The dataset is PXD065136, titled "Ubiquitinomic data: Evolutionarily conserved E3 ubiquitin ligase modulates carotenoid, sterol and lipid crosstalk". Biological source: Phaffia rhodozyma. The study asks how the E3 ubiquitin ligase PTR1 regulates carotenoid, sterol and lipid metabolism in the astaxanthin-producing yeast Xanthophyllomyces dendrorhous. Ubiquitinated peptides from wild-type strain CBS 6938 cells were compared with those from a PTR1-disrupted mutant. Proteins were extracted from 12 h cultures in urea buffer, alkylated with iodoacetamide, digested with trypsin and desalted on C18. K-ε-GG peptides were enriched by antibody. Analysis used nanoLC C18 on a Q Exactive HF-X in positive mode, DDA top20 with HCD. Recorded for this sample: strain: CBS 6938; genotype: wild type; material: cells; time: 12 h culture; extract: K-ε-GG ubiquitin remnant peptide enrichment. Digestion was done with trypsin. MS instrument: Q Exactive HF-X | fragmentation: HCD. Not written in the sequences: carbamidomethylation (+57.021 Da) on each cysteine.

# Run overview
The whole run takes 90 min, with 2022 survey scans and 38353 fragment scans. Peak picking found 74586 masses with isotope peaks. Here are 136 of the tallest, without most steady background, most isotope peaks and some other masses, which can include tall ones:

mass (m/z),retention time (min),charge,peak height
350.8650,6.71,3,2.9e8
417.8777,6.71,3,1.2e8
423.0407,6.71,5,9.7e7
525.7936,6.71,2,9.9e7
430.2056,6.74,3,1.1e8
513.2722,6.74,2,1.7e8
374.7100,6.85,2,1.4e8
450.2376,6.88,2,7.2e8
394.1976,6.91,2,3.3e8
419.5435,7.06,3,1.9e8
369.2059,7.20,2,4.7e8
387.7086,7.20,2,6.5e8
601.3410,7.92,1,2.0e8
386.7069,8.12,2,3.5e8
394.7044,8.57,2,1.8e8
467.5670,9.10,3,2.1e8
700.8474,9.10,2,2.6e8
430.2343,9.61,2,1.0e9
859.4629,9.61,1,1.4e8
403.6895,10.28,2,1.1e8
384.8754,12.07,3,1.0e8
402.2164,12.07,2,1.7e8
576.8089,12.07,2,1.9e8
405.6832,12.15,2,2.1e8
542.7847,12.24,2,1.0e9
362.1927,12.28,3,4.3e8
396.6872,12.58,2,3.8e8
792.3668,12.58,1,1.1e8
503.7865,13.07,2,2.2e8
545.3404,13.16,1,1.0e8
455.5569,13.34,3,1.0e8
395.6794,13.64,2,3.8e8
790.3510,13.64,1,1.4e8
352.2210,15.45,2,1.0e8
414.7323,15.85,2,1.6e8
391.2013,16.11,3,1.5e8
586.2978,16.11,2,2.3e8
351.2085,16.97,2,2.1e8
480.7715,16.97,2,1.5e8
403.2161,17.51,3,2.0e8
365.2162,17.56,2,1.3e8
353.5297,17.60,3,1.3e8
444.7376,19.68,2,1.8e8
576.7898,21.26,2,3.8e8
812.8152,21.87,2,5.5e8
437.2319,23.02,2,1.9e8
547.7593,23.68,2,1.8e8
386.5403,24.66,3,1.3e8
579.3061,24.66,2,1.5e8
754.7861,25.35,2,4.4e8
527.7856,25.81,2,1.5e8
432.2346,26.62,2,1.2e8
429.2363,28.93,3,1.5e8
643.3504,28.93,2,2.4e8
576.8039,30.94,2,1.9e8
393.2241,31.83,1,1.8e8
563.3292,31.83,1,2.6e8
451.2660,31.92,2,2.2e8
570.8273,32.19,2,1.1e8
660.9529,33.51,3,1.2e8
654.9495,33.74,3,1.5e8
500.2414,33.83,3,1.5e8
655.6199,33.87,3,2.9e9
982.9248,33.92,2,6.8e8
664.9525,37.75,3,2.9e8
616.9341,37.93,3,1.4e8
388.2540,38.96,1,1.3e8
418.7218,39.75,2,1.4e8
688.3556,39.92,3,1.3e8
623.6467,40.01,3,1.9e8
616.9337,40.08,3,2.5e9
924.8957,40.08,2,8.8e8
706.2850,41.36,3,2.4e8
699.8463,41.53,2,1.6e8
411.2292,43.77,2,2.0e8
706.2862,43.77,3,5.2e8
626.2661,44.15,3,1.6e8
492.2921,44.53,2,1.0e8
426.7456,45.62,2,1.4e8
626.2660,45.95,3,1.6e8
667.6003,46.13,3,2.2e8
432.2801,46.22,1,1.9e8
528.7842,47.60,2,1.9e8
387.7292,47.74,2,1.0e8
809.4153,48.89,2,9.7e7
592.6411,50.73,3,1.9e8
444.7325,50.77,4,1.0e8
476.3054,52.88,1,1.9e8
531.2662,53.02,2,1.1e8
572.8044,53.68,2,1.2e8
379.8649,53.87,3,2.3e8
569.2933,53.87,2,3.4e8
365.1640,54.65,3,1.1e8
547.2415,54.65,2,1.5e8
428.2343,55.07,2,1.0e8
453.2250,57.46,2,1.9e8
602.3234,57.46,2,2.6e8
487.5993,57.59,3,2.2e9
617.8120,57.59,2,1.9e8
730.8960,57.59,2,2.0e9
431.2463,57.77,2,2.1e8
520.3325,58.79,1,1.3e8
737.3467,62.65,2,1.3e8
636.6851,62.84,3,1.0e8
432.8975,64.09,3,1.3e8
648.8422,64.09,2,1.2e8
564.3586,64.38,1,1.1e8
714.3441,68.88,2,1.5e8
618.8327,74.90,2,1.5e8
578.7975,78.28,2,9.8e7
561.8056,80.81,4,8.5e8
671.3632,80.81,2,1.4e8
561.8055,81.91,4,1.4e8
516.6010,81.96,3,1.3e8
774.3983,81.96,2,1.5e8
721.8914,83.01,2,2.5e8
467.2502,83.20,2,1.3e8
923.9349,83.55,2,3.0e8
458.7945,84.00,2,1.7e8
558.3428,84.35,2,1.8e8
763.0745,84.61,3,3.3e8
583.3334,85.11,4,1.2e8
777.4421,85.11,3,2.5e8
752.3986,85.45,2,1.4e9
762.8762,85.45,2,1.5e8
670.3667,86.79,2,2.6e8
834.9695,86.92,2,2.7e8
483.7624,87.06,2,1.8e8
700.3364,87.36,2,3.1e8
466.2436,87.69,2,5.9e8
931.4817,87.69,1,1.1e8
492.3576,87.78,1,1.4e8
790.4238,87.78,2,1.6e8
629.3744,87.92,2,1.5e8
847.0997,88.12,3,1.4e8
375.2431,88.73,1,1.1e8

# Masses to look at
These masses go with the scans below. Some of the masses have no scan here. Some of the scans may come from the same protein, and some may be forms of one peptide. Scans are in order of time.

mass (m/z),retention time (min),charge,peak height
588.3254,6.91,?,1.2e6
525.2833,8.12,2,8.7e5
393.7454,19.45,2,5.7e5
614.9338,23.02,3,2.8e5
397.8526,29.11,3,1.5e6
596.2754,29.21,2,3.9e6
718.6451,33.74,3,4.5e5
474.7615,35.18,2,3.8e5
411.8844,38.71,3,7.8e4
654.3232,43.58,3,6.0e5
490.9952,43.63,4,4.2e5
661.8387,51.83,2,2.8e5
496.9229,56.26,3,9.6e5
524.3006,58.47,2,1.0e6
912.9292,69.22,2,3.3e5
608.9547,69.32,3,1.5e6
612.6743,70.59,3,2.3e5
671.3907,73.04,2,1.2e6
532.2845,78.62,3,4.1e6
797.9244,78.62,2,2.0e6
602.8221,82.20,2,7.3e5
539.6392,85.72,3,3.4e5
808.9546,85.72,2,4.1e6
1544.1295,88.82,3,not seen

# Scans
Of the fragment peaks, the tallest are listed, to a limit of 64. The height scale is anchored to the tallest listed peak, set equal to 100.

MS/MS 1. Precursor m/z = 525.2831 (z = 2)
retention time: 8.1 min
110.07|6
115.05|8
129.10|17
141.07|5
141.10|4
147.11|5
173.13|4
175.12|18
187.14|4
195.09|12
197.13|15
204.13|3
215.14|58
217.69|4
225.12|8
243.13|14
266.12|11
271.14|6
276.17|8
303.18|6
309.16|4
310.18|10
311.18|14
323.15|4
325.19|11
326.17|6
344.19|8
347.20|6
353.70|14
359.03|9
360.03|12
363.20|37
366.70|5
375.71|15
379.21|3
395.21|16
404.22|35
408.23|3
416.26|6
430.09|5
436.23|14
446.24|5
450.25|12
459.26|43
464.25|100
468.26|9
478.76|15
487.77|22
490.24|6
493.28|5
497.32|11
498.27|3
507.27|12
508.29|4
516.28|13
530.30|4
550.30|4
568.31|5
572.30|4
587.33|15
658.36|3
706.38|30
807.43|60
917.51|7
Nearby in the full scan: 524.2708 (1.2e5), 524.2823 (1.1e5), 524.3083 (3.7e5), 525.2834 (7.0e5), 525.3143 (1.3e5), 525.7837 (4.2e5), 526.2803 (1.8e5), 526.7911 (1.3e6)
Likeliest peptide: ELTK(+114.04)TSTR
Confidence in the match: almost certain
Interpreted peaks:
110.07|6 = ?
115.05|8 = ?
129.10|17 = ?
141.07|5 = ?
141.10|4 = ?
147.11|5 = ?
173.13|4 = ?
175.12|18 = y1
187.14|4 = ?
195.09|12 = ?
197.13|15 = ?
204.13|3 = ?
215.14|58 = a2
217.69|4 = ?
225.12|8 = b2-H2O
243.13|14 = b2
266.12|11 = ?
271.14|6 = ?
276.17|8 = y2
303.18|6 = ?
309.16|4 = ?
310.18|10 = ?
311.18|14 = ?
323.15|4 = ?
325.19|11 = ?
326.17|6 = b3-H2O
344.19|8 = int(TK(+114.04))
347.20|6 = ?
353.70|14 = y5²⁺
359.03|9 = ?
360.03|12 = ?
363.20|37 = y3
366.70|5 = ?
375.71|15 = ?
379.21|3 = ?
395.21|16 = y6-H2O²⁺
404.22|35 = y6²⁺
408.23|3 = ?
416.26|6 = ?
430.09|5 = ?
436.23|14 = ?
446.24|5 = y4-H2O
450.25|12 = ?
459.26|43 = ?
464.25|100 = y4
468.26|9 = ?
478.76|15 = ?
487.77|22 = ?
490.24|6 = ?
493.28|5 = ?
497.32|11 = ?
498.27|3 = ?
507.27|12 = ?
508.29|4 = ?
516.28|13 = parent-H2O²⁺
530.30|4 = ?
550.30|4 = ?
568.31|5 = b4-H2O
572.30|4 = ?
587.33|15 = ?
658.36|3 = ?
706.38|30 = y5
807.43|60 = y6
917.51|7 = ?

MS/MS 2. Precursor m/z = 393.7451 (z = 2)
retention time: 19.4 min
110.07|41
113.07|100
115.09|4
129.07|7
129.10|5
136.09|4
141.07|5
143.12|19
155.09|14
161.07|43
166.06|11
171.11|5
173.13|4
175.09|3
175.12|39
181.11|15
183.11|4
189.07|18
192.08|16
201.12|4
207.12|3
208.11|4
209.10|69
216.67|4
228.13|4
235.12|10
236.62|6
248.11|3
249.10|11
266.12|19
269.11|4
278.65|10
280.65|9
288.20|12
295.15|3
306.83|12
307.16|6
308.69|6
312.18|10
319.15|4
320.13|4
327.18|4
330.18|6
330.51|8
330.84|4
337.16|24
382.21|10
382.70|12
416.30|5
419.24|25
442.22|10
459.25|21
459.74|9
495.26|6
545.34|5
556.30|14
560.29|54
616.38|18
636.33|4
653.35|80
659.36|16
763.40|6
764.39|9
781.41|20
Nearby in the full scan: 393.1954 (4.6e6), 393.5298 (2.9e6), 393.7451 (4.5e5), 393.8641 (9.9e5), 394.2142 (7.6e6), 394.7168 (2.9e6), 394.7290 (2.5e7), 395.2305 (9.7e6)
Likeliest peptide: no peptide assigned

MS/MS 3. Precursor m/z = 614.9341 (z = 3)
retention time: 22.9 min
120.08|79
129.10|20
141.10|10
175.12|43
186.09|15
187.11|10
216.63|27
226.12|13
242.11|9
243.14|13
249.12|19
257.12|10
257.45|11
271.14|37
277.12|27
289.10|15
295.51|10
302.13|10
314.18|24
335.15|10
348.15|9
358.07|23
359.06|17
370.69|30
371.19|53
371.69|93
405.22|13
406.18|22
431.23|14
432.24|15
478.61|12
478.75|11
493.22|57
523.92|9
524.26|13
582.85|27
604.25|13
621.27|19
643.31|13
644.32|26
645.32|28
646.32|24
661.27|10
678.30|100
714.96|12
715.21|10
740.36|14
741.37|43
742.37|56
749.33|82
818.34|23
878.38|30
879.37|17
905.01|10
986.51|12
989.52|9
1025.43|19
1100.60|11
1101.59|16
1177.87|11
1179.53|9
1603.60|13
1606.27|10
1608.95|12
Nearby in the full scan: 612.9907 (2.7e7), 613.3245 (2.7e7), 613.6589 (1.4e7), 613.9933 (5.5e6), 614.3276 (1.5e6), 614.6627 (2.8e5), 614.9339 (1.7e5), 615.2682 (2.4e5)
Likeliest peptide: AK(+114.04)CQSEFEAGQSACR
Confidence in the match: almost certain
Interpreted peaks:
120.08|79 = F immonium
129.10|20 = ?
141.10|10 = ?
175.12|43 = y1
186.09|15 = ?
187.11|10 = ?
216.63|27 = ?
226.12|13 = ?
242.11|9 = ?
243.14|13 = ?
249.12|19 = ?
257.12|10 = int(AGQ)
257.45|11 = ?
271.14|37 = ?
277.12|27 = ?
289.10|15 = ?
295.51|10 = ?
302.13|10 = y5-H2O²⁺
314.18|24 = b2
335.15|10 = y2
348.15|9 = int(FEA)
358.07|23 = ?
359.06|17 = ?
370.69|30 = ?
371.19|53 = ?
371.69|93 = ?
405.22|13 = ?
406.18|22 = y3
431.23|14 = ?
432.24|15 = ?
478.61|12 = ?
478.75|11 = ?
493.22|57 = y4
523.92|9 = ?
524.26|13 = ?
582.85|27 = ?
604.25|13 = y5-NH3
621.27|19 = y5
643.31|13 = ?
644.32|26 = ?
645.32|28 = ?
646.32|24 = ?
661.27|10 = y6-NH3
678.30|100 = y6
714.96|12 = ?
715.21|10 = ?
740.36|14 = ?
741.37|43 = ?
742.37|56 = ?
749.33|82 = y7
818.34|23 = b6
878.38|30 = y8
879.37|17 = ?
905.01|10 = ?
986.51|12 = ?
989.52|9 = ?
1025.43|19 = y9
1100.60|11 = ?
1101.59|16 = ?
1177.87|11 = ?
1179.53|9 = ?
1603.60|13 = ?
1606.27|10 = ?
1608.95|12 = ?

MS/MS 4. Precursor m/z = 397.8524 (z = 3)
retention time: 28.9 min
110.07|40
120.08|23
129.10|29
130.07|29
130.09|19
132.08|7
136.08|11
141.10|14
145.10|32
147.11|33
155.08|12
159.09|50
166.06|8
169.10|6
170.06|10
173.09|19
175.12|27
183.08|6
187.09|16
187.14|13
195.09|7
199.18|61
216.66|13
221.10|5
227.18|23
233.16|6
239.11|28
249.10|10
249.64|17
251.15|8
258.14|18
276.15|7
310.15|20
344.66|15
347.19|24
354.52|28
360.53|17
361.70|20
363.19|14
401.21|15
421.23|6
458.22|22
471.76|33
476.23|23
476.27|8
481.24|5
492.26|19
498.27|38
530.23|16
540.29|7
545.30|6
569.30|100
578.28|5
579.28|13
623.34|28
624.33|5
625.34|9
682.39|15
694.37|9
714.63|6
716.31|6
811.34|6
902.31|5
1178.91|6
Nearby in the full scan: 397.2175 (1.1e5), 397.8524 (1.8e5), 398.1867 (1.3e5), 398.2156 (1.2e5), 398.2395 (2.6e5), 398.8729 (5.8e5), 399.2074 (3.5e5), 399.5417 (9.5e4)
Likeliest peptide: THAYGWEAEK
Confidence in the match: almost certain
Interpreted peaks:
110.07|40 = H immonium
120.08|23 = ?
129.10|29 = y1-H2O
130.07|29 = ?
130.09|19 = y1-NH3
132.08|7 = ?
136.08|11 = Y immonium
141.10|14 = ?
145.10|32 = ?
147.11|33 = y1
155.08|12 = ?
159.09|50 = W immonium
166.06|8 = ?
169.10|6 = ?
170.06|10 = ?
173.09|19 = ?
175.12|27 = ?
183.08|6 = ?
187.09|16 = ?
187.14|13 = ?
195.09|7 = ?
199.18|61 = ?
216.66|13 = ?
221.10|5 = b2-H2O
227.18|23 = ?
233.16|6 = ?
239.11|28 = b2
249.10|10 = ?
249.64|17 = ?
251.15|8 = ?
258.14|18 = y2-H2O
276.15|7 = y2
310.15|20 = b3
344.66|15 = ?
347.19|24 = y3
354.52|28 = ?
360.53|17 = ?
361.70|20 = ?
363.19|14 = ?
401.21|15 = ?
421.23|6 = ?
458.22|22 = y4-H2O
471.76|33 = ?
476.23|23 = y4
476.27|8 = ?
481.24|5 = ?
492.26|19 = ?
498.27|38 = ?
530.23|16 = b5
540.29|7 = ?
545.30|6 = ?
569.30|100 = ?
578.28|5 = ?
579.28|13 = ?
623.34|28 = ?
624.33|5 = ?
625.34|9 = ?
682.39|15 = ?
694.37|9 = ?
714.63|6 = ?
716.31|6 = b6
811.34|6 = ?
902.31|5 = ?
1178.91|6 = ?

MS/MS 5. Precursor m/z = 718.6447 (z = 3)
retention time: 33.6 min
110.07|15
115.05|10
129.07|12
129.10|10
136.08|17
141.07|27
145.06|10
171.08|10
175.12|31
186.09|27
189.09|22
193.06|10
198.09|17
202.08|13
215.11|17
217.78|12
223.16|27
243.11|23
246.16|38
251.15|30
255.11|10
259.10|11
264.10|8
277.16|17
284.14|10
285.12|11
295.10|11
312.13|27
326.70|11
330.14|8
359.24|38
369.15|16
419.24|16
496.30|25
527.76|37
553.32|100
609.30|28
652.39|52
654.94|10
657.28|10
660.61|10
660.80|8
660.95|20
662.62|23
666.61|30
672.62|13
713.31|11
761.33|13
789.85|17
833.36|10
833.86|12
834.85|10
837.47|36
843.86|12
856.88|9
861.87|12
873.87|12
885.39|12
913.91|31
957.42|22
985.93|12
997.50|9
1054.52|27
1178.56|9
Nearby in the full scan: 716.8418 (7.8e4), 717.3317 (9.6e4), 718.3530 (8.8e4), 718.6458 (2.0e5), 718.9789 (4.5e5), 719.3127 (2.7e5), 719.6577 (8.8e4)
Likeliest peptide: unknown

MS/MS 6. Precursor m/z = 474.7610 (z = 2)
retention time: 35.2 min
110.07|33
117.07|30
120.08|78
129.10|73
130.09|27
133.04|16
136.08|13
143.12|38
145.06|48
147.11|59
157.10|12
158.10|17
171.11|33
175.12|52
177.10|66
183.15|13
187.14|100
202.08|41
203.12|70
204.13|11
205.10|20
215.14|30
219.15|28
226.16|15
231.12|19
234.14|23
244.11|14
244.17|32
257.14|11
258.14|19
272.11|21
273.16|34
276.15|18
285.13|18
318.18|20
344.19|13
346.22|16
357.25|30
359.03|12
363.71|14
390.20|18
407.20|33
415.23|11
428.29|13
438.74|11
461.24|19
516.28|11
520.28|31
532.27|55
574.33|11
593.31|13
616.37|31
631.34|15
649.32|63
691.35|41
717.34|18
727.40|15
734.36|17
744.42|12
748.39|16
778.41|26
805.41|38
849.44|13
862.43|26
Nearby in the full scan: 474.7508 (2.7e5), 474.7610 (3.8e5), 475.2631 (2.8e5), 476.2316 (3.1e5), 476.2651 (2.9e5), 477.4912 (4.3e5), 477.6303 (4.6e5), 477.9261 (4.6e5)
Likeliest peptide: VAFVAAGEGK
Confidence in the match: almost certain
Interpreted peaks:
110.07|33 = ?
117.07|30 = ?
120.08|78 = F immonium
129.10|73 = y1-H2O
130.09|27 = y1-NH3
133.04|16 = ?
136.08|13 = ?
143.12|38 = a2
145.06|48 = ?
147.11|59 = y1
157.10|12 = ?
158.10|17 = ?
171.11|33 = b2
175.12|52 = ?
177.10|66 = ?
183.15|13 = ?
187.14|100 = ?
202.08|41 = ?
203.12|70 = ?
204.13|11 = y2
205.10|20 = ?
215.14|30 = ?
219.15|28 = ?
226.16|15 = ?
231.12|19 = ?
234.14|23 = ?
244.11|14 = ?
244.17|32 = ?
257.14|11 = ?
258.14|19 = ?
272.11|21 = ?
273.16|34 = ?
276.15|18 = ?
285.13|18 = ?
318.18|20 = b3
344.19|13 = ?
346.22|16 = ?
357.25|30 = ?
359.03|12 = ?
363.71|14 = ?
390.20|18 = y4
407.20|33 = ?
415.23|11 = ?
428.29|13 = ?
438.74|11 = ?
461.24|19 = y5
516.28|11 = ?
520.28|31 = ?
532.27|55 = y6
574.33|11 = ?
593.31|13 = ?
616.37|31 = ?
631.34|15 = y7
649.32|63 = ?
691.35|41 = ?
717.34|18 = ?
727.40|15 = ?
734.36|17 = ?
744.42|12 = ?
748.39|16 = ?
778.41|26 = y8
805.41|38 = ?
849.44|13 = y9
862.43|26 = ?

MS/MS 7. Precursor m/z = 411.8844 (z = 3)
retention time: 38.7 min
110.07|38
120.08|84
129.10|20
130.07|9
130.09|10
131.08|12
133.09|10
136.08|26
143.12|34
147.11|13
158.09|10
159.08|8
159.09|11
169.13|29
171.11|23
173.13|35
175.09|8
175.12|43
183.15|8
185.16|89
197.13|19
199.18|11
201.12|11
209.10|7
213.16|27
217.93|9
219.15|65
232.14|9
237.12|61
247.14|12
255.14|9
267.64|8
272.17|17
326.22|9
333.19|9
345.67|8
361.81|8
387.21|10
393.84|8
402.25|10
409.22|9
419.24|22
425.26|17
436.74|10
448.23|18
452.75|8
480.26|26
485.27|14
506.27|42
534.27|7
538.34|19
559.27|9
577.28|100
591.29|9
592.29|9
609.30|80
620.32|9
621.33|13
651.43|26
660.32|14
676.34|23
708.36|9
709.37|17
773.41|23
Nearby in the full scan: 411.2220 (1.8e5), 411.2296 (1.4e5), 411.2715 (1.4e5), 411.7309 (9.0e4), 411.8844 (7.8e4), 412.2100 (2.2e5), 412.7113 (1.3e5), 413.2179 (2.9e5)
Likeliest peptide: TYPVINHAYR
Confidence in the match: highly likely
Interpreted peaks:
110.07|38 = H immonium
120.08|84 = ?
129.10|20 = ?
130.07|9 = ?
130.09|10 = ?
131.08|12 = ?
133.09|10 = ?
136.08|26 = Y immonium
143.12|34 = ?
147.11|13 = ?
158.09|10 = y1-NH3
159.08|8 = ?
159.09|11 = ?
169.13|29 = ?
171.11|23 = ?
173.13|35 = ?
175.09|8 = ?
175.12|43 = y1
183.15|8 = ?
185.16|89 = ?
197.13|19 = ?
199.18|11 = ?
201.12|11 = ?
209.10|7 = ?
213.16|27 = ?
217.93|9 = ?
219.15|65 = ?
232.14|9 = ?
237.12|61 = a2
247.14|12 = ?
255.14|9 = ?
267.64|8 = ?
272.17|17 = ?
326.22|9 = ?
333.19|9 = ?
345.67|8 = ?
361.81|8 = ?
387.21|10 = y6²⁺
393.84|8 = ?
402.25|10 = ?
409.22|9 = y3
419.24|22 = ?
425.26|17 = ?
436.74|10 = y7²⁺
448.23|18 = ?
452.75|8 = ?
480.26|26 = ?
485.27|14 = y8²⁺
506.27|42 = ?
534.27|7 = ?
538.34|19 = ?
559.27|9 = ?
577.28|100 = ?
591.29|9 = ?
592.29|9 = ?
609.30|80 = ?
620.32|9 = ?
621.33|13 = ?
651.43|26 = ?
660.32|14 = y5
676.34|23 = ?
708.36|9 = ?
709.37|17 = ?
773.41|23 = y6

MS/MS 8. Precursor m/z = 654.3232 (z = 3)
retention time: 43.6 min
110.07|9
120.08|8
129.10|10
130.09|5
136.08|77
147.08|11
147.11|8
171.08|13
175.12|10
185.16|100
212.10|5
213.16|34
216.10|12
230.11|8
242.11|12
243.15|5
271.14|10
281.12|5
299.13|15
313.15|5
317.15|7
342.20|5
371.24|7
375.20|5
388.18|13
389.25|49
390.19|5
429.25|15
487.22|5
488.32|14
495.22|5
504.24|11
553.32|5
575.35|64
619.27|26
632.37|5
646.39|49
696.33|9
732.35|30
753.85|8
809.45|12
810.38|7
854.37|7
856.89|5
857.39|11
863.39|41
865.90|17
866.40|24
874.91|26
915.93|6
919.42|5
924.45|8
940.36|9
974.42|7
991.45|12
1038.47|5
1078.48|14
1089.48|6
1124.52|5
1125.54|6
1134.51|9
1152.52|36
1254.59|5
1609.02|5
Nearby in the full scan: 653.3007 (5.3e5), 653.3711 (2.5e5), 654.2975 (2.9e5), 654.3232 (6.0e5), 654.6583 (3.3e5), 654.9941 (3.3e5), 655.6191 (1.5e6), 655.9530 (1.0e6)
Likeliest peptide: LVELDHEDSNYASVK(+114.04)K
Confidence in the match: almost certain
Interpreted peaks:
110.07|9 = H immonium
120.08|8 = ?
129.10|10 = y1-H2O
130.09|5 = y1-NH3
136.08|77 = Y immonium
147.08|11 = ?
147.11|8 = y1
171.08|13 = ?
175.12|10 = ?
185.16|100 = a2
212.10|5 = ?
213.16|34 = b2
216.10|12 = ?
230.11|8 = ?
242.11|12 = ?
243.15|5 = ?
271.14|10 = ?
281.12|5 = ?
299.13|15 = ?
313.15|5 = ?
317.15|7 = ?
342.20|5 = b3
371.24|7 = y2-H2O
375.20|5 = ?
388.18|13 = ?
389.25|49 = y2
390.19|5 = ?
429.25|15 = int(SVK(+114.04))
487.22|5 = ?
488.32|14 = y3
495.22|5 = int(ELDH)
504.24|11 = ?
553.32|5 = ?
575.35|64 = y4
619.27|26 = ?
632.37|5 = ?
646.39|49 = y5
696.33|9 = y11²⁺
732.35|30 = ?
753.85|8 = y12²⁺
809.45|12 = y6
810.38|7 = y13²⁺
854.37|7 = ?
856.89|5 = ?
857.39|11 = ?
863.39|41 = ?
865.90|17 = y14-H2O²⁺
866.40|24 = y14-NH3²⁺
874.91|26 = y14²⁺
915.93|6 = y15-NH3²⁺
919.42|5 = ?
924.45|8 = y15²⁺
940.36|9 = ?
974.42|7 = ?
991.45|12 = ?
1038.47|5 = b9
1078.48|14 = ?
1089.48|6 = ?
1124.52|5 = a10
1125.54|6 = y9
1134.51|9 = b10-H2O
1152.52|36 = b10
1254.59|5 = y10
1609.02|5 = ?

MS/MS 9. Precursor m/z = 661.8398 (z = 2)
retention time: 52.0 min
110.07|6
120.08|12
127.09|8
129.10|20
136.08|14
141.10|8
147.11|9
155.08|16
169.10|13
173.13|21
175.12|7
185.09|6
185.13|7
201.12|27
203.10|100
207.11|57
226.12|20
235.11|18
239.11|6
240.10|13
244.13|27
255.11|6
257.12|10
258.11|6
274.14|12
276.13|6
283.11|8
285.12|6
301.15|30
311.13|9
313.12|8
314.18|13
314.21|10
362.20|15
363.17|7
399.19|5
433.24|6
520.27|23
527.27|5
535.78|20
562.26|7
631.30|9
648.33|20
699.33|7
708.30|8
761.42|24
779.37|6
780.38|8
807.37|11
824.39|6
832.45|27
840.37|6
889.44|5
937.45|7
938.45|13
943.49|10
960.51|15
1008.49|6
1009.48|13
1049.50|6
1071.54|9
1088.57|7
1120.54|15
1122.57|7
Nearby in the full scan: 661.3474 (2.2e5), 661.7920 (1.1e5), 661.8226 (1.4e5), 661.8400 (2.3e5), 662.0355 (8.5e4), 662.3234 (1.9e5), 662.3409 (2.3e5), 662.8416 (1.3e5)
Likeliest peptide: SFQQALQSASQK
Confidence in the match: almost certain
Interpreted peaks:
110.07|6 = ?
120.08|12 = F immonium
127.09|8 = ?
129.10|20 = y1-H2O
136.08|14 = ?
141.10|8 = ?
147.11|9 = y1
155.08|16 = ?
169.10|13 = ?
173.13|21 = ?
175.12|7 = ?
185.09|6 = ?
185.13|7 = ?
201.12|27 = ?
203.10|100 = ?
207.11|57 = a2
226.12|20 = ?
235.11|18 = b2
239.11|6 = ?
240.10|13 = ?
244.13|27 = ?
255.11|6 = ?
257.12|10 = ?
258.11|6 = ?
274.14|12 = ?
276.13|6 = ?
283.11|8 = ?
285.12|6 = ?
301.15|30 = ?
311.13|9 = ?
313.12|8 = ?
314.18|13 = ?
314.21|10 = ?
362.20|15 = y3
363.17|7 = b3
399.19|5 = ?
433.24|6 = y4
520.27|23 = y5
527.27|5 = ?
535.78|20 = y10-H2O²⁺
562.26|7 = b5
631.30|9 = y6-NH3
648.33|20 = y6
699.33|7 = ?
708.30|8 = ?
761.42|24 = y7
779.37|6 = ?
780.38|8 = ?
807.37|11 = ?
824.39|6 = ?
832.45|27 = y8
840.37|6 = ?
889.44|5 = ?
937.45|7 = ?
938.45|13 = ?
943.49|10 = y9-NH3
960.51|15 = y9
1008.49|6 = ?
1009.48|13 = ?
1049.50|6 = ?
1071.54|9 = y10-NH3
1088.57|7 = y10
1120.54|15 = ?
1122.57|7 = ?

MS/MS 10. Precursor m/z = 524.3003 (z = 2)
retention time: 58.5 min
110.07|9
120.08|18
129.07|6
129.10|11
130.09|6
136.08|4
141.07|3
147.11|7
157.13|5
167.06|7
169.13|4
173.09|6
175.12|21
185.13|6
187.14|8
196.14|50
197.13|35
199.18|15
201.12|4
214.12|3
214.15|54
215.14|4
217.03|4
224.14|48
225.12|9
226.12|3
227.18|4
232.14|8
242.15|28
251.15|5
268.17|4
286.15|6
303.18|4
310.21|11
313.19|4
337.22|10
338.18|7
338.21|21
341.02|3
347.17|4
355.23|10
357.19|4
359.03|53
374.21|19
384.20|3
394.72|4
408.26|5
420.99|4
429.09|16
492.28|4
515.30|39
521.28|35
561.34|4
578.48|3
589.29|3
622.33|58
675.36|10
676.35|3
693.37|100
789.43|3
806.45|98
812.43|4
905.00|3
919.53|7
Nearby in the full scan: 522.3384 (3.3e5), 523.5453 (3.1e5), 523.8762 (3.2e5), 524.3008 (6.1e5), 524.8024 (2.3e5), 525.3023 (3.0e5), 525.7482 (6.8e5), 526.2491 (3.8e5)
Likeliest peptide: QLIATFAQR
Confidence in the match: almost certain
Interpreted peaks:
110.07|9 = ?
120.08|18 = F immonium
129.07|6 = ?
129.10|11 = ?
130.09|6 = ?
136.08|4 = ?
141.07|3 = ?
147.11|7 = ?
157.13|5 = int(IA-CO)
167.06|7 = ?
169.13|4 = ?
173.09|6 = int(AT)
175.12|21 = y1
185.13|6 = int(IA)
187.14|8 = ?
196.14|50 = ?
197.13|35 = ?
199.18|15 = int(LI-CO)
201.12|4 = ?
214.12|3 = ?
214.15|54 = a2
215.14|4 = ?
217.03|4 = ?
224.14|48 = b2-H2O
225.12|9 = b2-NH3
226.12|3 = ?
227.18|4 = int(LI)
232.14|8 = ?
242.15|28 = b2
251.15|5 = ?
268.17|4 = ?
286.15|6 = y2-NH3
303.18|4 = y2
310.21|11 = ?
313.19|4 = ?
337.22|10 = b3-H2O
338.18|7 = y6-H2O²⁺
338.21|21 = b3-NH3
341.02|3 = ?
347.17|4 = int(FAQ)
355.23|10 = b3
357.19|4 = y3-NH3
359.03|53 = ?
374.21|19 = y3
384.20|3 = ?
394.72|4 = y7-H2O²⁺
408.26|5 = b4-H2O
420.99|4 = ?
429.09|16 = ?
492.28|4 = ?
515.30|39 = parent-H2O²⁺
521.28|35 = y4
561.34|4 = ?
578.48|3 = ?
589.29|3 = ?
622.33|58 = y5
675.36|10 = y6-H2O
676.35|3 = ?
693.37|100 = y6
789.43|3 = y7-NH3
806.45|98 = y7
812.43|4 = ?
905.00|3 = ?
919.53|7 = y8

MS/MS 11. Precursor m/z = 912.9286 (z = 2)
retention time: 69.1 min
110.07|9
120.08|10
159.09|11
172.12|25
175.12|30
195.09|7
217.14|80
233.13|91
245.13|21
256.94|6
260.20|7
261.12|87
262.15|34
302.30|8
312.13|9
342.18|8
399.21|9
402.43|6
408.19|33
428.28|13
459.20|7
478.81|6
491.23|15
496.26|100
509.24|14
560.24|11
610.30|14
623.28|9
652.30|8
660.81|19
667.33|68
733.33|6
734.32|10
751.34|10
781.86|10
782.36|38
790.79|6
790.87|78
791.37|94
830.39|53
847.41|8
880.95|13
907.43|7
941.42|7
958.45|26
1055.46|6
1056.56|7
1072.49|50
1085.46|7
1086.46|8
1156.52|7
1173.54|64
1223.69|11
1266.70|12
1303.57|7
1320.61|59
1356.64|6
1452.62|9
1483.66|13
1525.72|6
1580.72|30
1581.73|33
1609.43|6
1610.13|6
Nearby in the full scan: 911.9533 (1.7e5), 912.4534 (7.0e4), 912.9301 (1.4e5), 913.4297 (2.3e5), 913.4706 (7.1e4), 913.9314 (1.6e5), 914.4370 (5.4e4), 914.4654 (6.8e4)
Likeliest peptide: MLPYFTNQYGNPHSR
Confidence in the match: almost certain
Interpreted peaks:
110.07|9 = H immonium
120.08|10 = F immonium
159.09|11 = ?
172.12|25 = ?
175.12|30 = y1
195.09|7 = ?
217.14|80 = a2
233.13|91 = int(PY-CO)
245.13|21 = b2
256.94|6 = ?
260.20|7 = ?
261.12|87 = int(PY)
262.15|34 = y2
302.30|8 = ?
312.13|9 = ?
342.18|8 = b3
399.21|9 = y3
402.43|6 = ?
408.19|33 = int(PYF)
428.28|13 = ?
459.20|7 = ?
478.81|6 = ?
491.23|15 = int(FTNQ)
496.26|100 = y4
509.24|14 = int(PYFT)
560.24|11 = ?
610.30|14 = y5
623.28|9 = int(PYFTN)
652.30|8 = ?
660.81|19 = y11²⁺
667.33|68 = y6
733.33|6 = y12-H2O²⁺
734.32|10 = ?
751.34|10 = int(PYFTNQ)
781.86|10 = y13-H2O²⁺
782.36|38 = b13²⁺
790.79|6 = ?
790.87|78 = y13²⁺
791.37|94 = y13²⁺ 13C
830.39|53 = y7
847.41|8 = y14²⁺
880.95|13 = ?
907.43|7 = ?
941.42|7 = y8-NH3
958.45|26 = y8
1055.46|6 = y9-NH3
1056.56|7 = ?
1072.49|50 = y9
1085.46|7 = ?
1086.46|8 = ?
1156.52|7 = ?
1173.54|64 = y10
1223.69|11 = ?
1266.70|12 = ?
1303.57|7 = y11-NH3
1320.61|59 = y11
1356.64|6 = ?
1452.62|9 = ?
1483.66|13 = y12
1525.72|6 = ?
1580.72|30 = y13
1581.73|33 = y13 13C
1609.43|6 = ?
1610.13|6 = ?

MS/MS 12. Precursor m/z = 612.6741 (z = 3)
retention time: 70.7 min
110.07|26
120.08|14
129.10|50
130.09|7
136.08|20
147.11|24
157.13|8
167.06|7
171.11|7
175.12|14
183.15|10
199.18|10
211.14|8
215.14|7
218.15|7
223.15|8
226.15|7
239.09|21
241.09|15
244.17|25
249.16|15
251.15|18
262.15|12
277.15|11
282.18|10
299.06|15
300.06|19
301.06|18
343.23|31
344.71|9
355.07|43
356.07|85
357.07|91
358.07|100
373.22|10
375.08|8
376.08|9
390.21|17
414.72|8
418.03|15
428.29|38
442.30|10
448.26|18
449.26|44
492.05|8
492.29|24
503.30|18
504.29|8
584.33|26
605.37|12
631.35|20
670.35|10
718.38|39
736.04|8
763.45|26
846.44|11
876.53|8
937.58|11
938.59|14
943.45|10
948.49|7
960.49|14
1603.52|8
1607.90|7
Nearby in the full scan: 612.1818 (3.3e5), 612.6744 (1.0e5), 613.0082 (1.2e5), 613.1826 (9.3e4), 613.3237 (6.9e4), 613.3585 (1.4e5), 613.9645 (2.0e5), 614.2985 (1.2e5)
Likeliest peptide: HLLQITGLNQSQLQSR
Confidence in the match: almost certain
Interpreted peaks:
110.07|26 = H immonium
120.08|14 = ?
129.10|50 = ?
130.09|7 = ?
136.08|20 = ?
147.11|24 = ?
157.13|8 = ?
167.06|7 = ?
171.11|7 = ?
175.12|14 = y1
183.15|10 = ?
199.18|10 = ?
211.14|8 = ?
215.14|7 = ?
218.15|7 = ?
223.15|8 = a2
226.15|7 = ?
239.09|21 = ?
241.09|15 = ?
244.17|25 = ?
249.16|15 = ?
251.15|18 = b2
262.15|12 = y2
277.15|11 = ?
282.18|10 = ?
299.06|15 = ?
300.06|19 = ?
301.06|18 = ?
343.23|31 = ?
344.71|9 = b6-H2O²⁺
355.07|43 = ?
356.07|85 = ?
357.07|91 = ?
358.07|100 = ?
373.22|10 = b7-H2O²⁺
375.08|8 = ?
376.08|9 = ?
390.21|17 = y3
414.72|8 = y7-H2O²⁺
418.03|15 = ?
428.29|38 = ?
442.30|10 = ?
448.26|18 = ?
449.26|44 = ?
492.05|8 = ?
492.29|24 = b4
503.30|18 = y4
504.29|8 = ?
584.33|26 = ?
605.37|12 = b5
631.35|20 = y5
670.35|10 = ?
718.38|39 = y6
736.04|8 = ?
763.45|26 = b7
846.44|11 = y7
876.53|8 = b8
937.58|11 = ?
938.59|14 = ?
943.45|10 = y8-NH3
948.49|7 = ?
960.49|14 = y8
1603.52|8 = ?
1607.90|7 = ?

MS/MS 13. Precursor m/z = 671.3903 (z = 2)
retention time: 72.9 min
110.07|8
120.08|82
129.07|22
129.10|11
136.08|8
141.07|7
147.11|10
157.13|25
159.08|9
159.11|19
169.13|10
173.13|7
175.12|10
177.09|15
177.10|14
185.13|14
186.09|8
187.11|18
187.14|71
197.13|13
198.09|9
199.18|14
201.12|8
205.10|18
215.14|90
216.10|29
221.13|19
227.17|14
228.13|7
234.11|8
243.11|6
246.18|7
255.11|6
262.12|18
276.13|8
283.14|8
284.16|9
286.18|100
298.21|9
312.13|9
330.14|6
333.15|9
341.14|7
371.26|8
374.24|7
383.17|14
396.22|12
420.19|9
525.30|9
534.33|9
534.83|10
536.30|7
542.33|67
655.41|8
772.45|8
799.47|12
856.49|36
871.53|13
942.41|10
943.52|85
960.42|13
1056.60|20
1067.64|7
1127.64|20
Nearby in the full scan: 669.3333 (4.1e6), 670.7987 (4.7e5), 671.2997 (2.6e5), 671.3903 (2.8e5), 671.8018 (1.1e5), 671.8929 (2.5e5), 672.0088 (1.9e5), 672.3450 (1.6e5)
Likeliest peptide: TLAISGGSLPANLK
Confidence in the match: almost certain
Interpreted peaks:
110.07|8 = ?
120.08|82 = ?
129.07|22 = ?
129.10|11 = y1-H2O
136.08|8 = ?
141.07|7 = ?
147.11|10 = y1
157.13|25 = int(LA-CO)
159.08|9 = ?
159.11|19 = ?
169.13|10 = ?
173.13|7 = int(IS-CO)
175.12|10 = ?
177.09|15 = ?
177.10|14 = ?
185.13|14 = int(LA)
186.09|8 = int(AN)
187.11|18 = ?
187.14|71 = a2
197.13|13 = b2-H2O
198.09|9 = ?
199.18|14 = ?
201.12|8 = int(IS)
205.10|18 = ?
215.14|90 = b2
216.10|29 = ?
221.13|19 = ?
227.17|14 = ?
228.13|7 = int(NL)
234.11|8 = ?
243.11|6 = ?
246.18|7 = ?
255.11|6 = ?
262.12|18 = ?
276.13|8 = ?
283.14|8 = int(PAN)
284.16|9 = ?
286.18|100 = b3
298.21|9 = int(LAI)
312.13|9 = ?
330.14|6 = ?
333.15|9 = ?
341.14|7 = ?
371.26|8 = ?
374.24|7 = y3
383.17|14 = ?
396.22|12 = int(LPAN)
420.19|9 = ?
525.30|9 = b6-H2O
534.33|9 = ?
534.83|10 = ?
536.30|7 = ?
542.33|67 = y5
655.41|8 = y6
772.45|8 = ?
799.47|12 = y8
856.49|36 = y9
871.53|13 = ?
942.41|10 = ?
943.52|85 = y10
960.42|13 = ?
1056.60|20 = y11
1067.64|7 = ?
1127.64|20 = y12

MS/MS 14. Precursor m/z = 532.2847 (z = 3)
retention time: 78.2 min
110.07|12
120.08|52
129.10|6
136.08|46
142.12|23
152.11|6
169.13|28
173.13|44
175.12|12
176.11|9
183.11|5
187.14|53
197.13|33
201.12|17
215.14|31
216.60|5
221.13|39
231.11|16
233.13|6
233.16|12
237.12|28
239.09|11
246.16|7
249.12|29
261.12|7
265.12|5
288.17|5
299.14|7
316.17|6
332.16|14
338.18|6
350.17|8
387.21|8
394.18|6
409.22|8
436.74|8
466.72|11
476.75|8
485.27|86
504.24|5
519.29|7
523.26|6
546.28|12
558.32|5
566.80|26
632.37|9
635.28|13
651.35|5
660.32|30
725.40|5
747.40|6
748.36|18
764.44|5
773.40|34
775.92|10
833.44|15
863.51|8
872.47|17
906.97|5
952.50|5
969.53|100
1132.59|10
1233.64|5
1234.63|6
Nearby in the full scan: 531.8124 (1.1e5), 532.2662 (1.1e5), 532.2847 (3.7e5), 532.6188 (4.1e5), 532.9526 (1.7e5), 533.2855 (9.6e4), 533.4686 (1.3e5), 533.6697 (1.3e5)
Against scan 7, this peptide measures about 361.20 Da heavier. Recurring here: scan 7's y1, y3, y5, y6, y6²⁺, y7²⁺ and y8²⁺.
Likeliest peptide: ITFTYPVINHAYR
Confidence in the match: almost certain
Interpreted peaks:
110.07|12 = H immonium
120.08|52 = F immonium
129.10|6 = ?
136.08|46 = Y immonium
142.12|23 = ?
152.11|6 = ?
169.13|28 = ?
173.13|44 = ?
175.12|12 = y1
176.11|9 = ?
183.11|5 = ?
187.14|53 = a2
197.13|33 = b2-H2O
201.12|17 = ?
215.14|31 = b2
216.60|5 = ?
221.13|39 = int(TF-CO)
231.11|16 = int(TF-H2O)
233.13|6 = int(YP-CO)
233.16|12 = ?
237.12|28 = int(TY-CO)
239.09|11 = ?
246.16|7 = ?
249.12|29 = int(TF)
261.12|7 = int(YP)
265.12|5 = int(TY)
288.17|5 = ?
299.14|7 = ?
316.17|6 = ?
332.16|14 = int(TFT-H2O)
338.18|6 = y2
350.17|8 = int(TFT)
387.21|8 = y6²⁺
394.18|6 = ?
409.22|8 = y3
436.74|8 = y7²⁺
466.72|11 = ?
476.75|8 = y8-NH3²⁺
485.27|86 = y8²⁺
504.24|5 = ?
519.29|7 = ?
523.26|6 = ?
546.28|12 = y4
558.32|5 = ?
566.80|26 = y9²⁺
632.37|9 = ?
635.28|13 = ?
651.35|5 = ?
660.32|30 = y5
725.40|5 = ?
747.40|6 = ?
748.36|18 = ?
764.44|5 = ?
773.40|34 = y6
775.92|10 = ?
833.44|15 = ?
863.51|8 = ?
872.47|17 = y7
906.97|5 = ?
952.50|5 = y8-NH3
969.53|100 = y8
1132.59|10 = y9
1233.64|5 = y10
1234.63|6 = y10 13C

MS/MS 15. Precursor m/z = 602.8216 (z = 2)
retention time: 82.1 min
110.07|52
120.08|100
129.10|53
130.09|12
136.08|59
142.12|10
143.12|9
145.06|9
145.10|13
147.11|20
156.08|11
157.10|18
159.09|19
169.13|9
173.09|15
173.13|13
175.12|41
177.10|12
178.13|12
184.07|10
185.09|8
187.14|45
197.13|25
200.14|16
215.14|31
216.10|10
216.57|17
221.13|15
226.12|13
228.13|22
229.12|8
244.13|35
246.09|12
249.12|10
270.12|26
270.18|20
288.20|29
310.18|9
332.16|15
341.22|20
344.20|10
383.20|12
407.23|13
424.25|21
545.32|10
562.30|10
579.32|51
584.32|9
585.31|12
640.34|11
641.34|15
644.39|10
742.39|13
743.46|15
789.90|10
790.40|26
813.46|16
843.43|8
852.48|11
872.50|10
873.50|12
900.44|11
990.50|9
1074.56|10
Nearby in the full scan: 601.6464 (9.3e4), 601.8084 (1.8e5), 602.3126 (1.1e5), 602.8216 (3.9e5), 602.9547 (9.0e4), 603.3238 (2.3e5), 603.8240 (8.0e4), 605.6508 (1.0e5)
Against scan 14, this peptide measures about 390.20 Da lighter. Recurring here: scan 14's b2. Shifted by that mass: that scan's y4 to 156.08 (y1 here), y5 to 270.12 (y2 here), y6 to 383.20 (y3 here), y8 to 579.32 (y5 here), y9 to 742.39 (y6 here).
Likeliest peptide: ITFTYPVINH
Confidence in the match: almost certain
Interpreted peaks:
110.07|52 = H immonium
120.08|100 = F immonium
129.10|53 = ?
130.09|12 = ?
136.08|59 = Y immonium
142.12|10 = ?
143.12|9 = ?
145.06|9 = ?
145.10|13 = ?
147.11|20 = ?
156.08|11 = y1
157.10|18 = ?
159.09|19 = ?
169.13|9 = ?
173.09|15 = ?
173.13|13 = ?
175.12|41 = ?
177.10|12 = ?
178.13|12 = ?
184.07|10 = ?
185.09|8 = ?
187.14|45 = a2
197.13|25 = b2-H2O
200.14|16 = ?
215.14|31 = b2
216.10|10 = ?
216.57|17 = ?
221.13|15 = ?
226.12|13 = ?
228.13|22 = ?
229.12|8 = ?
244.13|35 = ?
246.09|12 = ?
249.12|10 = ?
270.12|26 = y2
270.18|20 = ?
288.20|29 = ?
310.18|9 = ?
332.16|15 = ?
341.22|20 = ?
344.20|10 = b3-H2O
383.20|12 = y3
407.23|13 = ?
424.25|21 = int(PVIN)
545.32|10 = ?
562.30|10 = y5-NH3
579.32|51 = y5
584.32|9 = ?
585.31|12 = ?
640.34|11 = ?
641.34|15 = ?
644.39|10 = ?
742.39|13 = y6
743.46|15 = ?
789.90|10 = ?
790.40|26 = ?
813.46|16 = ?
843.43|8 = ?
852.48|11 = ?
872.50|10 = ?
873.50|12 = ?
900.44|11 = ?
990.50|9 = y8
1074.56|10 = ?

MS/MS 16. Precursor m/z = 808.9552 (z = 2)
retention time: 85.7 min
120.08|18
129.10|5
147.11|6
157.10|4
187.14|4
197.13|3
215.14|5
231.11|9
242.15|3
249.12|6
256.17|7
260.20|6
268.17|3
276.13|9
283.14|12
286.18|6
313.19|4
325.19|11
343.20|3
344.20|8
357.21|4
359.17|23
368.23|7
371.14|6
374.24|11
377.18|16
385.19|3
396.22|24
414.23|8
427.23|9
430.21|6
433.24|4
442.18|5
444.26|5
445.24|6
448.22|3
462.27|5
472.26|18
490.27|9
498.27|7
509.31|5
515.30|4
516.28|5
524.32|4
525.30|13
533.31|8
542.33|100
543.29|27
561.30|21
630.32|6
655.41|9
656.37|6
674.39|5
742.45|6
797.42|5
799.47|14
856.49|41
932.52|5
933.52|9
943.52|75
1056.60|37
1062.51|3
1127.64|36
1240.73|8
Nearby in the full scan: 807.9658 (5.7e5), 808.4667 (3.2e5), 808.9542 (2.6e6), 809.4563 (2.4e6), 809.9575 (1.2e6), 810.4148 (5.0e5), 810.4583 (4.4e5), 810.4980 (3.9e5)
Relative to scan 13, the neutral mass is about 275.13 Da heavier. The peaks in common include that scan's y3, y5, y6, y8, y9, y10, y11 and y12. Shifted by that mass: that scan's b2 to 490.27 (b5 here), b3 to 561.30 (b6 here).
Likeliest peptide: GAFTLAISGGSLPANLK
Confidence in the match: almost certain
Interpreted peaks:
120.08|18 = F immonium
129.10|5 = y1-H2O
147.11|6 = y1
157.10|4 = ?
187.14|4 = int(TL-CO)
197.13|3 = int(TL-H2O)
215.14|5 = int(TL)
231.11|9 = int(FT-H2O)
242.15|3 = ?
249.12|6 = int(FT)
256.17|7 = ?
260.20|6 = y2
268.17|3 = int(TLA-H2O)
276.13|9 = b3
283.14|12 = int(PAN)
286.18|6 = int(TLA)
313.19|4 = ?
325.19|11 = ?
343.20|3 = ?
344.20|8 = ?
357.21|4 = y3-NH3
359.17|23 = b4-H2O
368.23|7 = ?
371.14|6 = ?
374.24|11 = y3
377.18|16 = b4
385.19|3 = ?
396.22|24 = int(LPAN)
414.23|8 = ?
427.23|9 = ?
430.21|6 = ?
433.24|4 = int(AFTL)
442.18|5 = ?
444.26|5 = ?
445.24|6 = ?
448.22|3 = ?
462.27|5 = a5
472.26|18 = ?
490.27|9 = b5
498.27|7 = ?
509.31|5 = ?
515.30|4 = ?
516.28|5 = ?
524.32|4 = ?
525.30|13 = y5-NH3
533.31|8 = a6
542.33|100 = y5
543.29|27 = b6-H2O
561.30|21 = b6
630.32|6 = ?
655.41|9 = y6
656.37|6 = b7-H2O
674.39|5 = b7
742.45|6 = y7
797.42|5 = ?
799.47|14 = y8
856.49|41 = y9
932.52|5 = ?
933.52|9 = ?
943.52|75 = y10
1056.60|37 = y11
1062.51|3 = ?
1127.64|36 = y12
1240.73|8 = y13

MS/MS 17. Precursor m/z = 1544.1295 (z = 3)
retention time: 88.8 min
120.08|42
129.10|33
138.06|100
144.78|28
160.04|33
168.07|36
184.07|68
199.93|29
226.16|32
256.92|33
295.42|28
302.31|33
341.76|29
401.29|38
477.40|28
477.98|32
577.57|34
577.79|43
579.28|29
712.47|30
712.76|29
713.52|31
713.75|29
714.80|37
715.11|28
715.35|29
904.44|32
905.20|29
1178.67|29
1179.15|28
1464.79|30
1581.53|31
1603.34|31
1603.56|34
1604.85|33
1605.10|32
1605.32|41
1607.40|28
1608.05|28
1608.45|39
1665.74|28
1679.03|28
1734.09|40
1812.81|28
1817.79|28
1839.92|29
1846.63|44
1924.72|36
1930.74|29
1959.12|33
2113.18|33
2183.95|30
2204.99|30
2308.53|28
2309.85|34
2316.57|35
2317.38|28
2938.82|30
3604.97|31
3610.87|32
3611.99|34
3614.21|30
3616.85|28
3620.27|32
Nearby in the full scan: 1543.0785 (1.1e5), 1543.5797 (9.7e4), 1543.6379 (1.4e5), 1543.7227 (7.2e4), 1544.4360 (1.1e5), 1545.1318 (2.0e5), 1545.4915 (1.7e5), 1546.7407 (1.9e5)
Likeliest peptide: unknown

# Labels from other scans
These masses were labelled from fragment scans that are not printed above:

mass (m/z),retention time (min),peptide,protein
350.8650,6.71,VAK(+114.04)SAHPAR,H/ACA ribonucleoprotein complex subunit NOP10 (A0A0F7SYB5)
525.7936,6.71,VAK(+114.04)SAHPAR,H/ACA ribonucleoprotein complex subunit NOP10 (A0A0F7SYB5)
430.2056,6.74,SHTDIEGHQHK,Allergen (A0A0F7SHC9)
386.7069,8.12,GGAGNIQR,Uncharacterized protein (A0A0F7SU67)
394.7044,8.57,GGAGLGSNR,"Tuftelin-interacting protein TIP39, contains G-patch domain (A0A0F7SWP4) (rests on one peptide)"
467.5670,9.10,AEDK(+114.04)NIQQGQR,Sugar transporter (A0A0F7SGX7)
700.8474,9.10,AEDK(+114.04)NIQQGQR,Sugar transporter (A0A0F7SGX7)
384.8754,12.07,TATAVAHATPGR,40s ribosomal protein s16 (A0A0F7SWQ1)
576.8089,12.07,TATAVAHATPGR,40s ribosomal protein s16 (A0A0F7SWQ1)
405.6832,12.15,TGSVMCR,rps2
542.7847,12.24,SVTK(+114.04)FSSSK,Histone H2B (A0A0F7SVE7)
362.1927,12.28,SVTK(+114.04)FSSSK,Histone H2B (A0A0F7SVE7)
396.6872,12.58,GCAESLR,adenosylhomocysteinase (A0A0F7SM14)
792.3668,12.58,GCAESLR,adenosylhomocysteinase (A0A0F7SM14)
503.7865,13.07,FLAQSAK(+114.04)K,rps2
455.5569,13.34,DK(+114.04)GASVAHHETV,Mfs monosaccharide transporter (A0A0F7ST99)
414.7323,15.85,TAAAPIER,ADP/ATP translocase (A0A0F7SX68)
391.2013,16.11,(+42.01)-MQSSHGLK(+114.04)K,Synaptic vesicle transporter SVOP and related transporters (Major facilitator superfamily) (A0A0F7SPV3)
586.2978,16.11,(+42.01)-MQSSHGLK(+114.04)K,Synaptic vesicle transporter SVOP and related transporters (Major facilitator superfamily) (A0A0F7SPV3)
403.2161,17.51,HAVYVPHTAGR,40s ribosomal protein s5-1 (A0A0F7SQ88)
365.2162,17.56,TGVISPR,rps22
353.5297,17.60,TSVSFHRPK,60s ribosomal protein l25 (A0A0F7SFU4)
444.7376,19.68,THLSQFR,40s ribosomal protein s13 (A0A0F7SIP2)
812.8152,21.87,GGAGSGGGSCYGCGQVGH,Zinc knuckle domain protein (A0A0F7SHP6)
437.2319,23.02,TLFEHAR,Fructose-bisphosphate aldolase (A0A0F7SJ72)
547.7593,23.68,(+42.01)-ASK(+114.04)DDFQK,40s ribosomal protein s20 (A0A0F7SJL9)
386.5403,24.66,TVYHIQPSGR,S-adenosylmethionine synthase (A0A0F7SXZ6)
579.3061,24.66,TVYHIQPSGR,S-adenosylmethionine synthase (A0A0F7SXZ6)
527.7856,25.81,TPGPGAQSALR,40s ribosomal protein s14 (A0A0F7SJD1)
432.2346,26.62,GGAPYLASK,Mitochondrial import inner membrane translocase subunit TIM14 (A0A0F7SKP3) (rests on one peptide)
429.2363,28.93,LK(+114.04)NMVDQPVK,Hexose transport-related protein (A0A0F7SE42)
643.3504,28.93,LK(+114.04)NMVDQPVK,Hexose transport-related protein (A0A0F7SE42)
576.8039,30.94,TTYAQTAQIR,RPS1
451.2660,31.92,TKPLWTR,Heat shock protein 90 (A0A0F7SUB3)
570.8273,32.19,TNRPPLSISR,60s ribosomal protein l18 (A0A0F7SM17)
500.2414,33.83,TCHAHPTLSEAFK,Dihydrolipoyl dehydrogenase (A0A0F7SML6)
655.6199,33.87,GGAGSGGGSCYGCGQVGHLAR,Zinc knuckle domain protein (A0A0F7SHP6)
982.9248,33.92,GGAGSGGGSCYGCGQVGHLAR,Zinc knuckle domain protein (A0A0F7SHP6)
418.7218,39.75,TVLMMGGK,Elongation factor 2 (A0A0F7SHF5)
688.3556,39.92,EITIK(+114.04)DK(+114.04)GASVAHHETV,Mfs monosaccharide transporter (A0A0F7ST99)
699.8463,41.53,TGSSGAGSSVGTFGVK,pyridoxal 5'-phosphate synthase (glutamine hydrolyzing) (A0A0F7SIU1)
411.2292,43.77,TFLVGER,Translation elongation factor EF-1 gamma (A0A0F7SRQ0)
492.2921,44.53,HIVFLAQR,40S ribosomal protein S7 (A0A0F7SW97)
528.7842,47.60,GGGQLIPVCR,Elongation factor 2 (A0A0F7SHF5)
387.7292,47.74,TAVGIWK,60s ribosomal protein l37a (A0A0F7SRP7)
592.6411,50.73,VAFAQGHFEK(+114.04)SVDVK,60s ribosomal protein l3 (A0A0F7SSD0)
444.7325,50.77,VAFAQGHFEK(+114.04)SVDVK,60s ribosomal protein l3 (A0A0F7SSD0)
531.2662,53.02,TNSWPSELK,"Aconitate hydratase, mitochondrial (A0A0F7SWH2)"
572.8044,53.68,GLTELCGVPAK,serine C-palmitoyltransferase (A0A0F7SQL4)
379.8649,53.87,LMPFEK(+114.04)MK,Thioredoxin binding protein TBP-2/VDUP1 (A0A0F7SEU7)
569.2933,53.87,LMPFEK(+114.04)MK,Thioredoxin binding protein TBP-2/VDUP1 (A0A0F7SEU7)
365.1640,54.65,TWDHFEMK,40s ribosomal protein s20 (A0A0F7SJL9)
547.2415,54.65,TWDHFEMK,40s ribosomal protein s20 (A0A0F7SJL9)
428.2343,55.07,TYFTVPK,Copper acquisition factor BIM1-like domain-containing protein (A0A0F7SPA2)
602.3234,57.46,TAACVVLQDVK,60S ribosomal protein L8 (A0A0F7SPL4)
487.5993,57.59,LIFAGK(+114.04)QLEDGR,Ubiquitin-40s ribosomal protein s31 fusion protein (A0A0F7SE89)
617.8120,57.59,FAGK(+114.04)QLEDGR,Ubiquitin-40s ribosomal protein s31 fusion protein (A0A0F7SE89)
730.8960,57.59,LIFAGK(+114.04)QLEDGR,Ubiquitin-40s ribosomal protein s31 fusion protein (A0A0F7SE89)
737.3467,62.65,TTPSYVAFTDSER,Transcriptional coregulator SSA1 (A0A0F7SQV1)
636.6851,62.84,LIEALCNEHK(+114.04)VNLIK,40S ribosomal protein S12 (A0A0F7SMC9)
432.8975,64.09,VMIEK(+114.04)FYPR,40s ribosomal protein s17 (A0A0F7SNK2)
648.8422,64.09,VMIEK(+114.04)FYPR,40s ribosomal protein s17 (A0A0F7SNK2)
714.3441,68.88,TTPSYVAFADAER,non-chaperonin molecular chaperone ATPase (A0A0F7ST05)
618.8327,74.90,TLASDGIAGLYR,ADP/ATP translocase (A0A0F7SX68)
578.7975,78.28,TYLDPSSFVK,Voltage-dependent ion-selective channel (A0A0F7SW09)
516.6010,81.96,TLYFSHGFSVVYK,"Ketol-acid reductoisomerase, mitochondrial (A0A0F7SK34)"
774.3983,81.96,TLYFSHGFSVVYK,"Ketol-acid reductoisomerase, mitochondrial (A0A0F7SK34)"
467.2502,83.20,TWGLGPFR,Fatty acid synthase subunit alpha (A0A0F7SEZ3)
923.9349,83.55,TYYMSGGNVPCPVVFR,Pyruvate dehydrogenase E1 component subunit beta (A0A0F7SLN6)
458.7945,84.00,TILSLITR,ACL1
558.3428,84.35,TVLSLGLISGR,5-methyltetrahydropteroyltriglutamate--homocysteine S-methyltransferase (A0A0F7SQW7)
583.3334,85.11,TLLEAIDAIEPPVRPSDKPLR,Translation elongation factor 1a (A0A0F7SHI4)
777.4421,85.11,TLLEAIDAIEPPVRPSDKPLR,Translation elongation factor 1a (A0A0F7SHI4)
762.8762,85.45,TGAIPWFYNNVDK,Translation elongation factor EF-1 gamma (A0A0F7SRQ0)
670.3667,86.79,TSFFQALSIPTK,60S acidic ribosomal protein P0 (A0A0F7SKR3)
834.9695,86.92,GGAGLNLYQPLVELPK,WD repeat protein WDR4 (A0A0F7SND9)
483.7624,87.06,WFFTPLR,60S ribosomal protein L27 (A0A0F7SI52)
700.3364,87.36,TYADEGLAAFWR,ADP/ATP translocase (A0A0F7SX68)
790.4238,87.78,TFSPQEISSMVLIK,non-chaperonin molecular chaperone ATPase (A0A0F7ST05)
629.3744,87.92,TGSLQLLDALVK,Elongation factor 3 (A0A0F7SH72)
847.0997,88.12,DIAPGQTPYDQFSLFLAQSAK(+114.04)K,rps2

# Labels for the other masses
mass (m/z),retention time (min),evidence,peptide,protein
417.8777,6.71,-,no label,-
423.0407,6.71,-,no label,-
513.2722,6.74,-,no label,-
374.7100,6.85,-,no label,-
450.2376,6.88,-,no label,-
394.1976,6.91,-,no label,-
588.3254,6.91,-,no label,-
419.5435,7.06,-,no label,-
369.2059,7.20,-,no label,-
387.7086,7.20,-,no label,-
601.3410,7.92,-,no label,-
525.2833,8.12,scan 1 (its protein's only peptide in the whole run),ELTK(+114.04)TSTR,K potassium transporter (A0A0F7SGK3) (rests on one peptide)
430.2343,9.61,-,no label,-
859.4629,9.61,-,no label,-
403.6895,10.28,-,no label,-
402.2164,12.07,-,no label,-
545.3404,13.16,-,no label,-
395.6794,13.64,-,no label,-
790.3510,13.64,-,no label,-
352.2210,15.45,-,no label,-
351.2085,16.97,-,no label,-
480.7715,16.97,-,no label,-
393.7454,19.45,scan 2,no label,-
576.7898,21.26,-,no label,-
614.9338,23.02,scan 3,AK(+114.04)CQSEFEAGQSACR,BAG domain (A0A0F7SIK6)
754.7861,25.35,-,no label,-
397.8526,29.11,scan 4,THAYGWEAEK,cysteine desulfurase (A0A0F7SNJ2)
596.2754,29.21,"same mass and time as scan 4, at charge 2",THAYGWEAEK,cysteine desulfurase (A0A0F7SNJ2)
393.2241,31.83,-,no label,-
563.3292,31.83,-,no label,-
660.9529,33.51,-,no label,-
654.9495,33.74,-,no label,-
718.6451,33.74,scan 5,no label,-
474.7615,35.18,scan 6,VAFVAAGEGK,6-phosphogluconolactonase (A0A0F7SP45)
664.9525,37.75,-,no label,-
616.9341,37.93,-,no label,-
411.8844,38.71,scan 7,TYPVINHAYR,6-phosphogluconolactonase (A0A0F7SP45)
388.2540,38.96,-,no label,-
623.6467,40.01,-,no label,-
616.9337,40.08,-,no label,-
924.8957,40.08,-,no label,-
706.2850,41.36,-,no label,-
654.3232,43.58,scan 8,LVELDHEDSNYASVK(+114.04)K,6-phosphogluconolactonase (A0A0F7SP45)
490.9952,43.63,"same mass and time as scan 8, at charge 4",LVELDHEDSNYASVK(+114.04)K,6-phosphogluconolactonase (A0A0F7SP45)
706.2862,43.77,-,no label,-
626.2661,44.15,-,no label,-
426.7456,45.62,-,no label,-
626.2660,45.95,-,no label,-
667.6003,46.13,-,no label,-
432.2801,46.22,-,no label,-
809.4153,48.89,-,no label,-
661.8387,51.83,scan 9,SFQQALQSASQK,BAG domain (A0A0F7SIK6)
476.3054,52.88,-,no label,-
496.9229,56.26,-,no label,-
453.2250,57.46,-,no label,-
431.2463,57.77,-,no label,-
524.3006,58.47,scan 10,QLIATFAQR,6-phosphogluconolactonase (A0A0F7SP45)
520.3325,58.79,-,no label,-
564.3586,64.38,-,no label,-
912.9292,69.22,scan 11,MLPYFTNQYGNPHSR,cysteine desulfurase (A0A0F7SNJ2)
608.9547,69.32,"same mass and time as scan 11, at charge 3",MLPYFTNQYGNPHSR,cysteine desulfurase (A0A0F7SNJ2)
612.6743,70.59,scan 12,HLLQITGLNQSQLQSR,BAG domain (A0A0F7SIK6)
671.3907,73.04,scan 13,TLAISGGSLPANLK,6-phosphogluconolactonase (A0A0F7SP45)
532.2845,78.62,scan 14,ITFTYPVINHAYR,6-phosphogluconolactonase (A0A0F7SP45)
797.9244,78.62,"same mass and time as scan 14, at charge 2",ITFTYPVINHAYR,6-phosphogluconolactonase (A0A0F7SP45)
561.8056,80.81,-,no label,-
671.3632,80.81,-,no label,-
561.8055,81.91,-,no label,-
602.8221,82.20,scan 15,ITFTYPVINH,6-phosphogluconolactonase (A0A0F7SP45)
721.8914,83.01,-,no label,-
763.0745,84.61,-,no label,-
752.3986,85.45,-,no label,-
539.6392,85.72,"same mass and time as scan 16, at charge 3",GAFTLAISGGSLPANLK,6-phosphogluconolactonase (A0A0F7SP45)
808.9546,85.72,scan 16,GAFTLAISGGSLPANLK,6-phosphogluconolactonase (A0A0F7SP45)
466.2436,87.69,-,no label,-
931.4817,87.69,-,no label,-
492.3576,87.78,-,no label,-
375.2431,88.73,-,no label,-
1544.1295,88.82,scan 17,no label,-

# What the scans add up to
- Scans 3, 9 and 12: 3 peptides of BAG domain (A0A0F7SIK6, Phaffia rhodozyma). These scans cover residues 197-208, 229-244 and 251-265 of its 698 residues.
- Scans 4 and 11: 2 peptides of cysteine desulfurase (A0A0F7SNJ2, Phaffia rhodozyma). These scans cover residues 92-116 of its 476 residues.
- Scans 6, 7, 8, 10, 13, 14, 15 and 16: 8 peptides of 6-phosphogluconolactonase (A0A0F7SP45, Phaffia rhodozyma). These scans cover residues 40-56, 78-93, 127-135 and 187-209 of its 261 residues.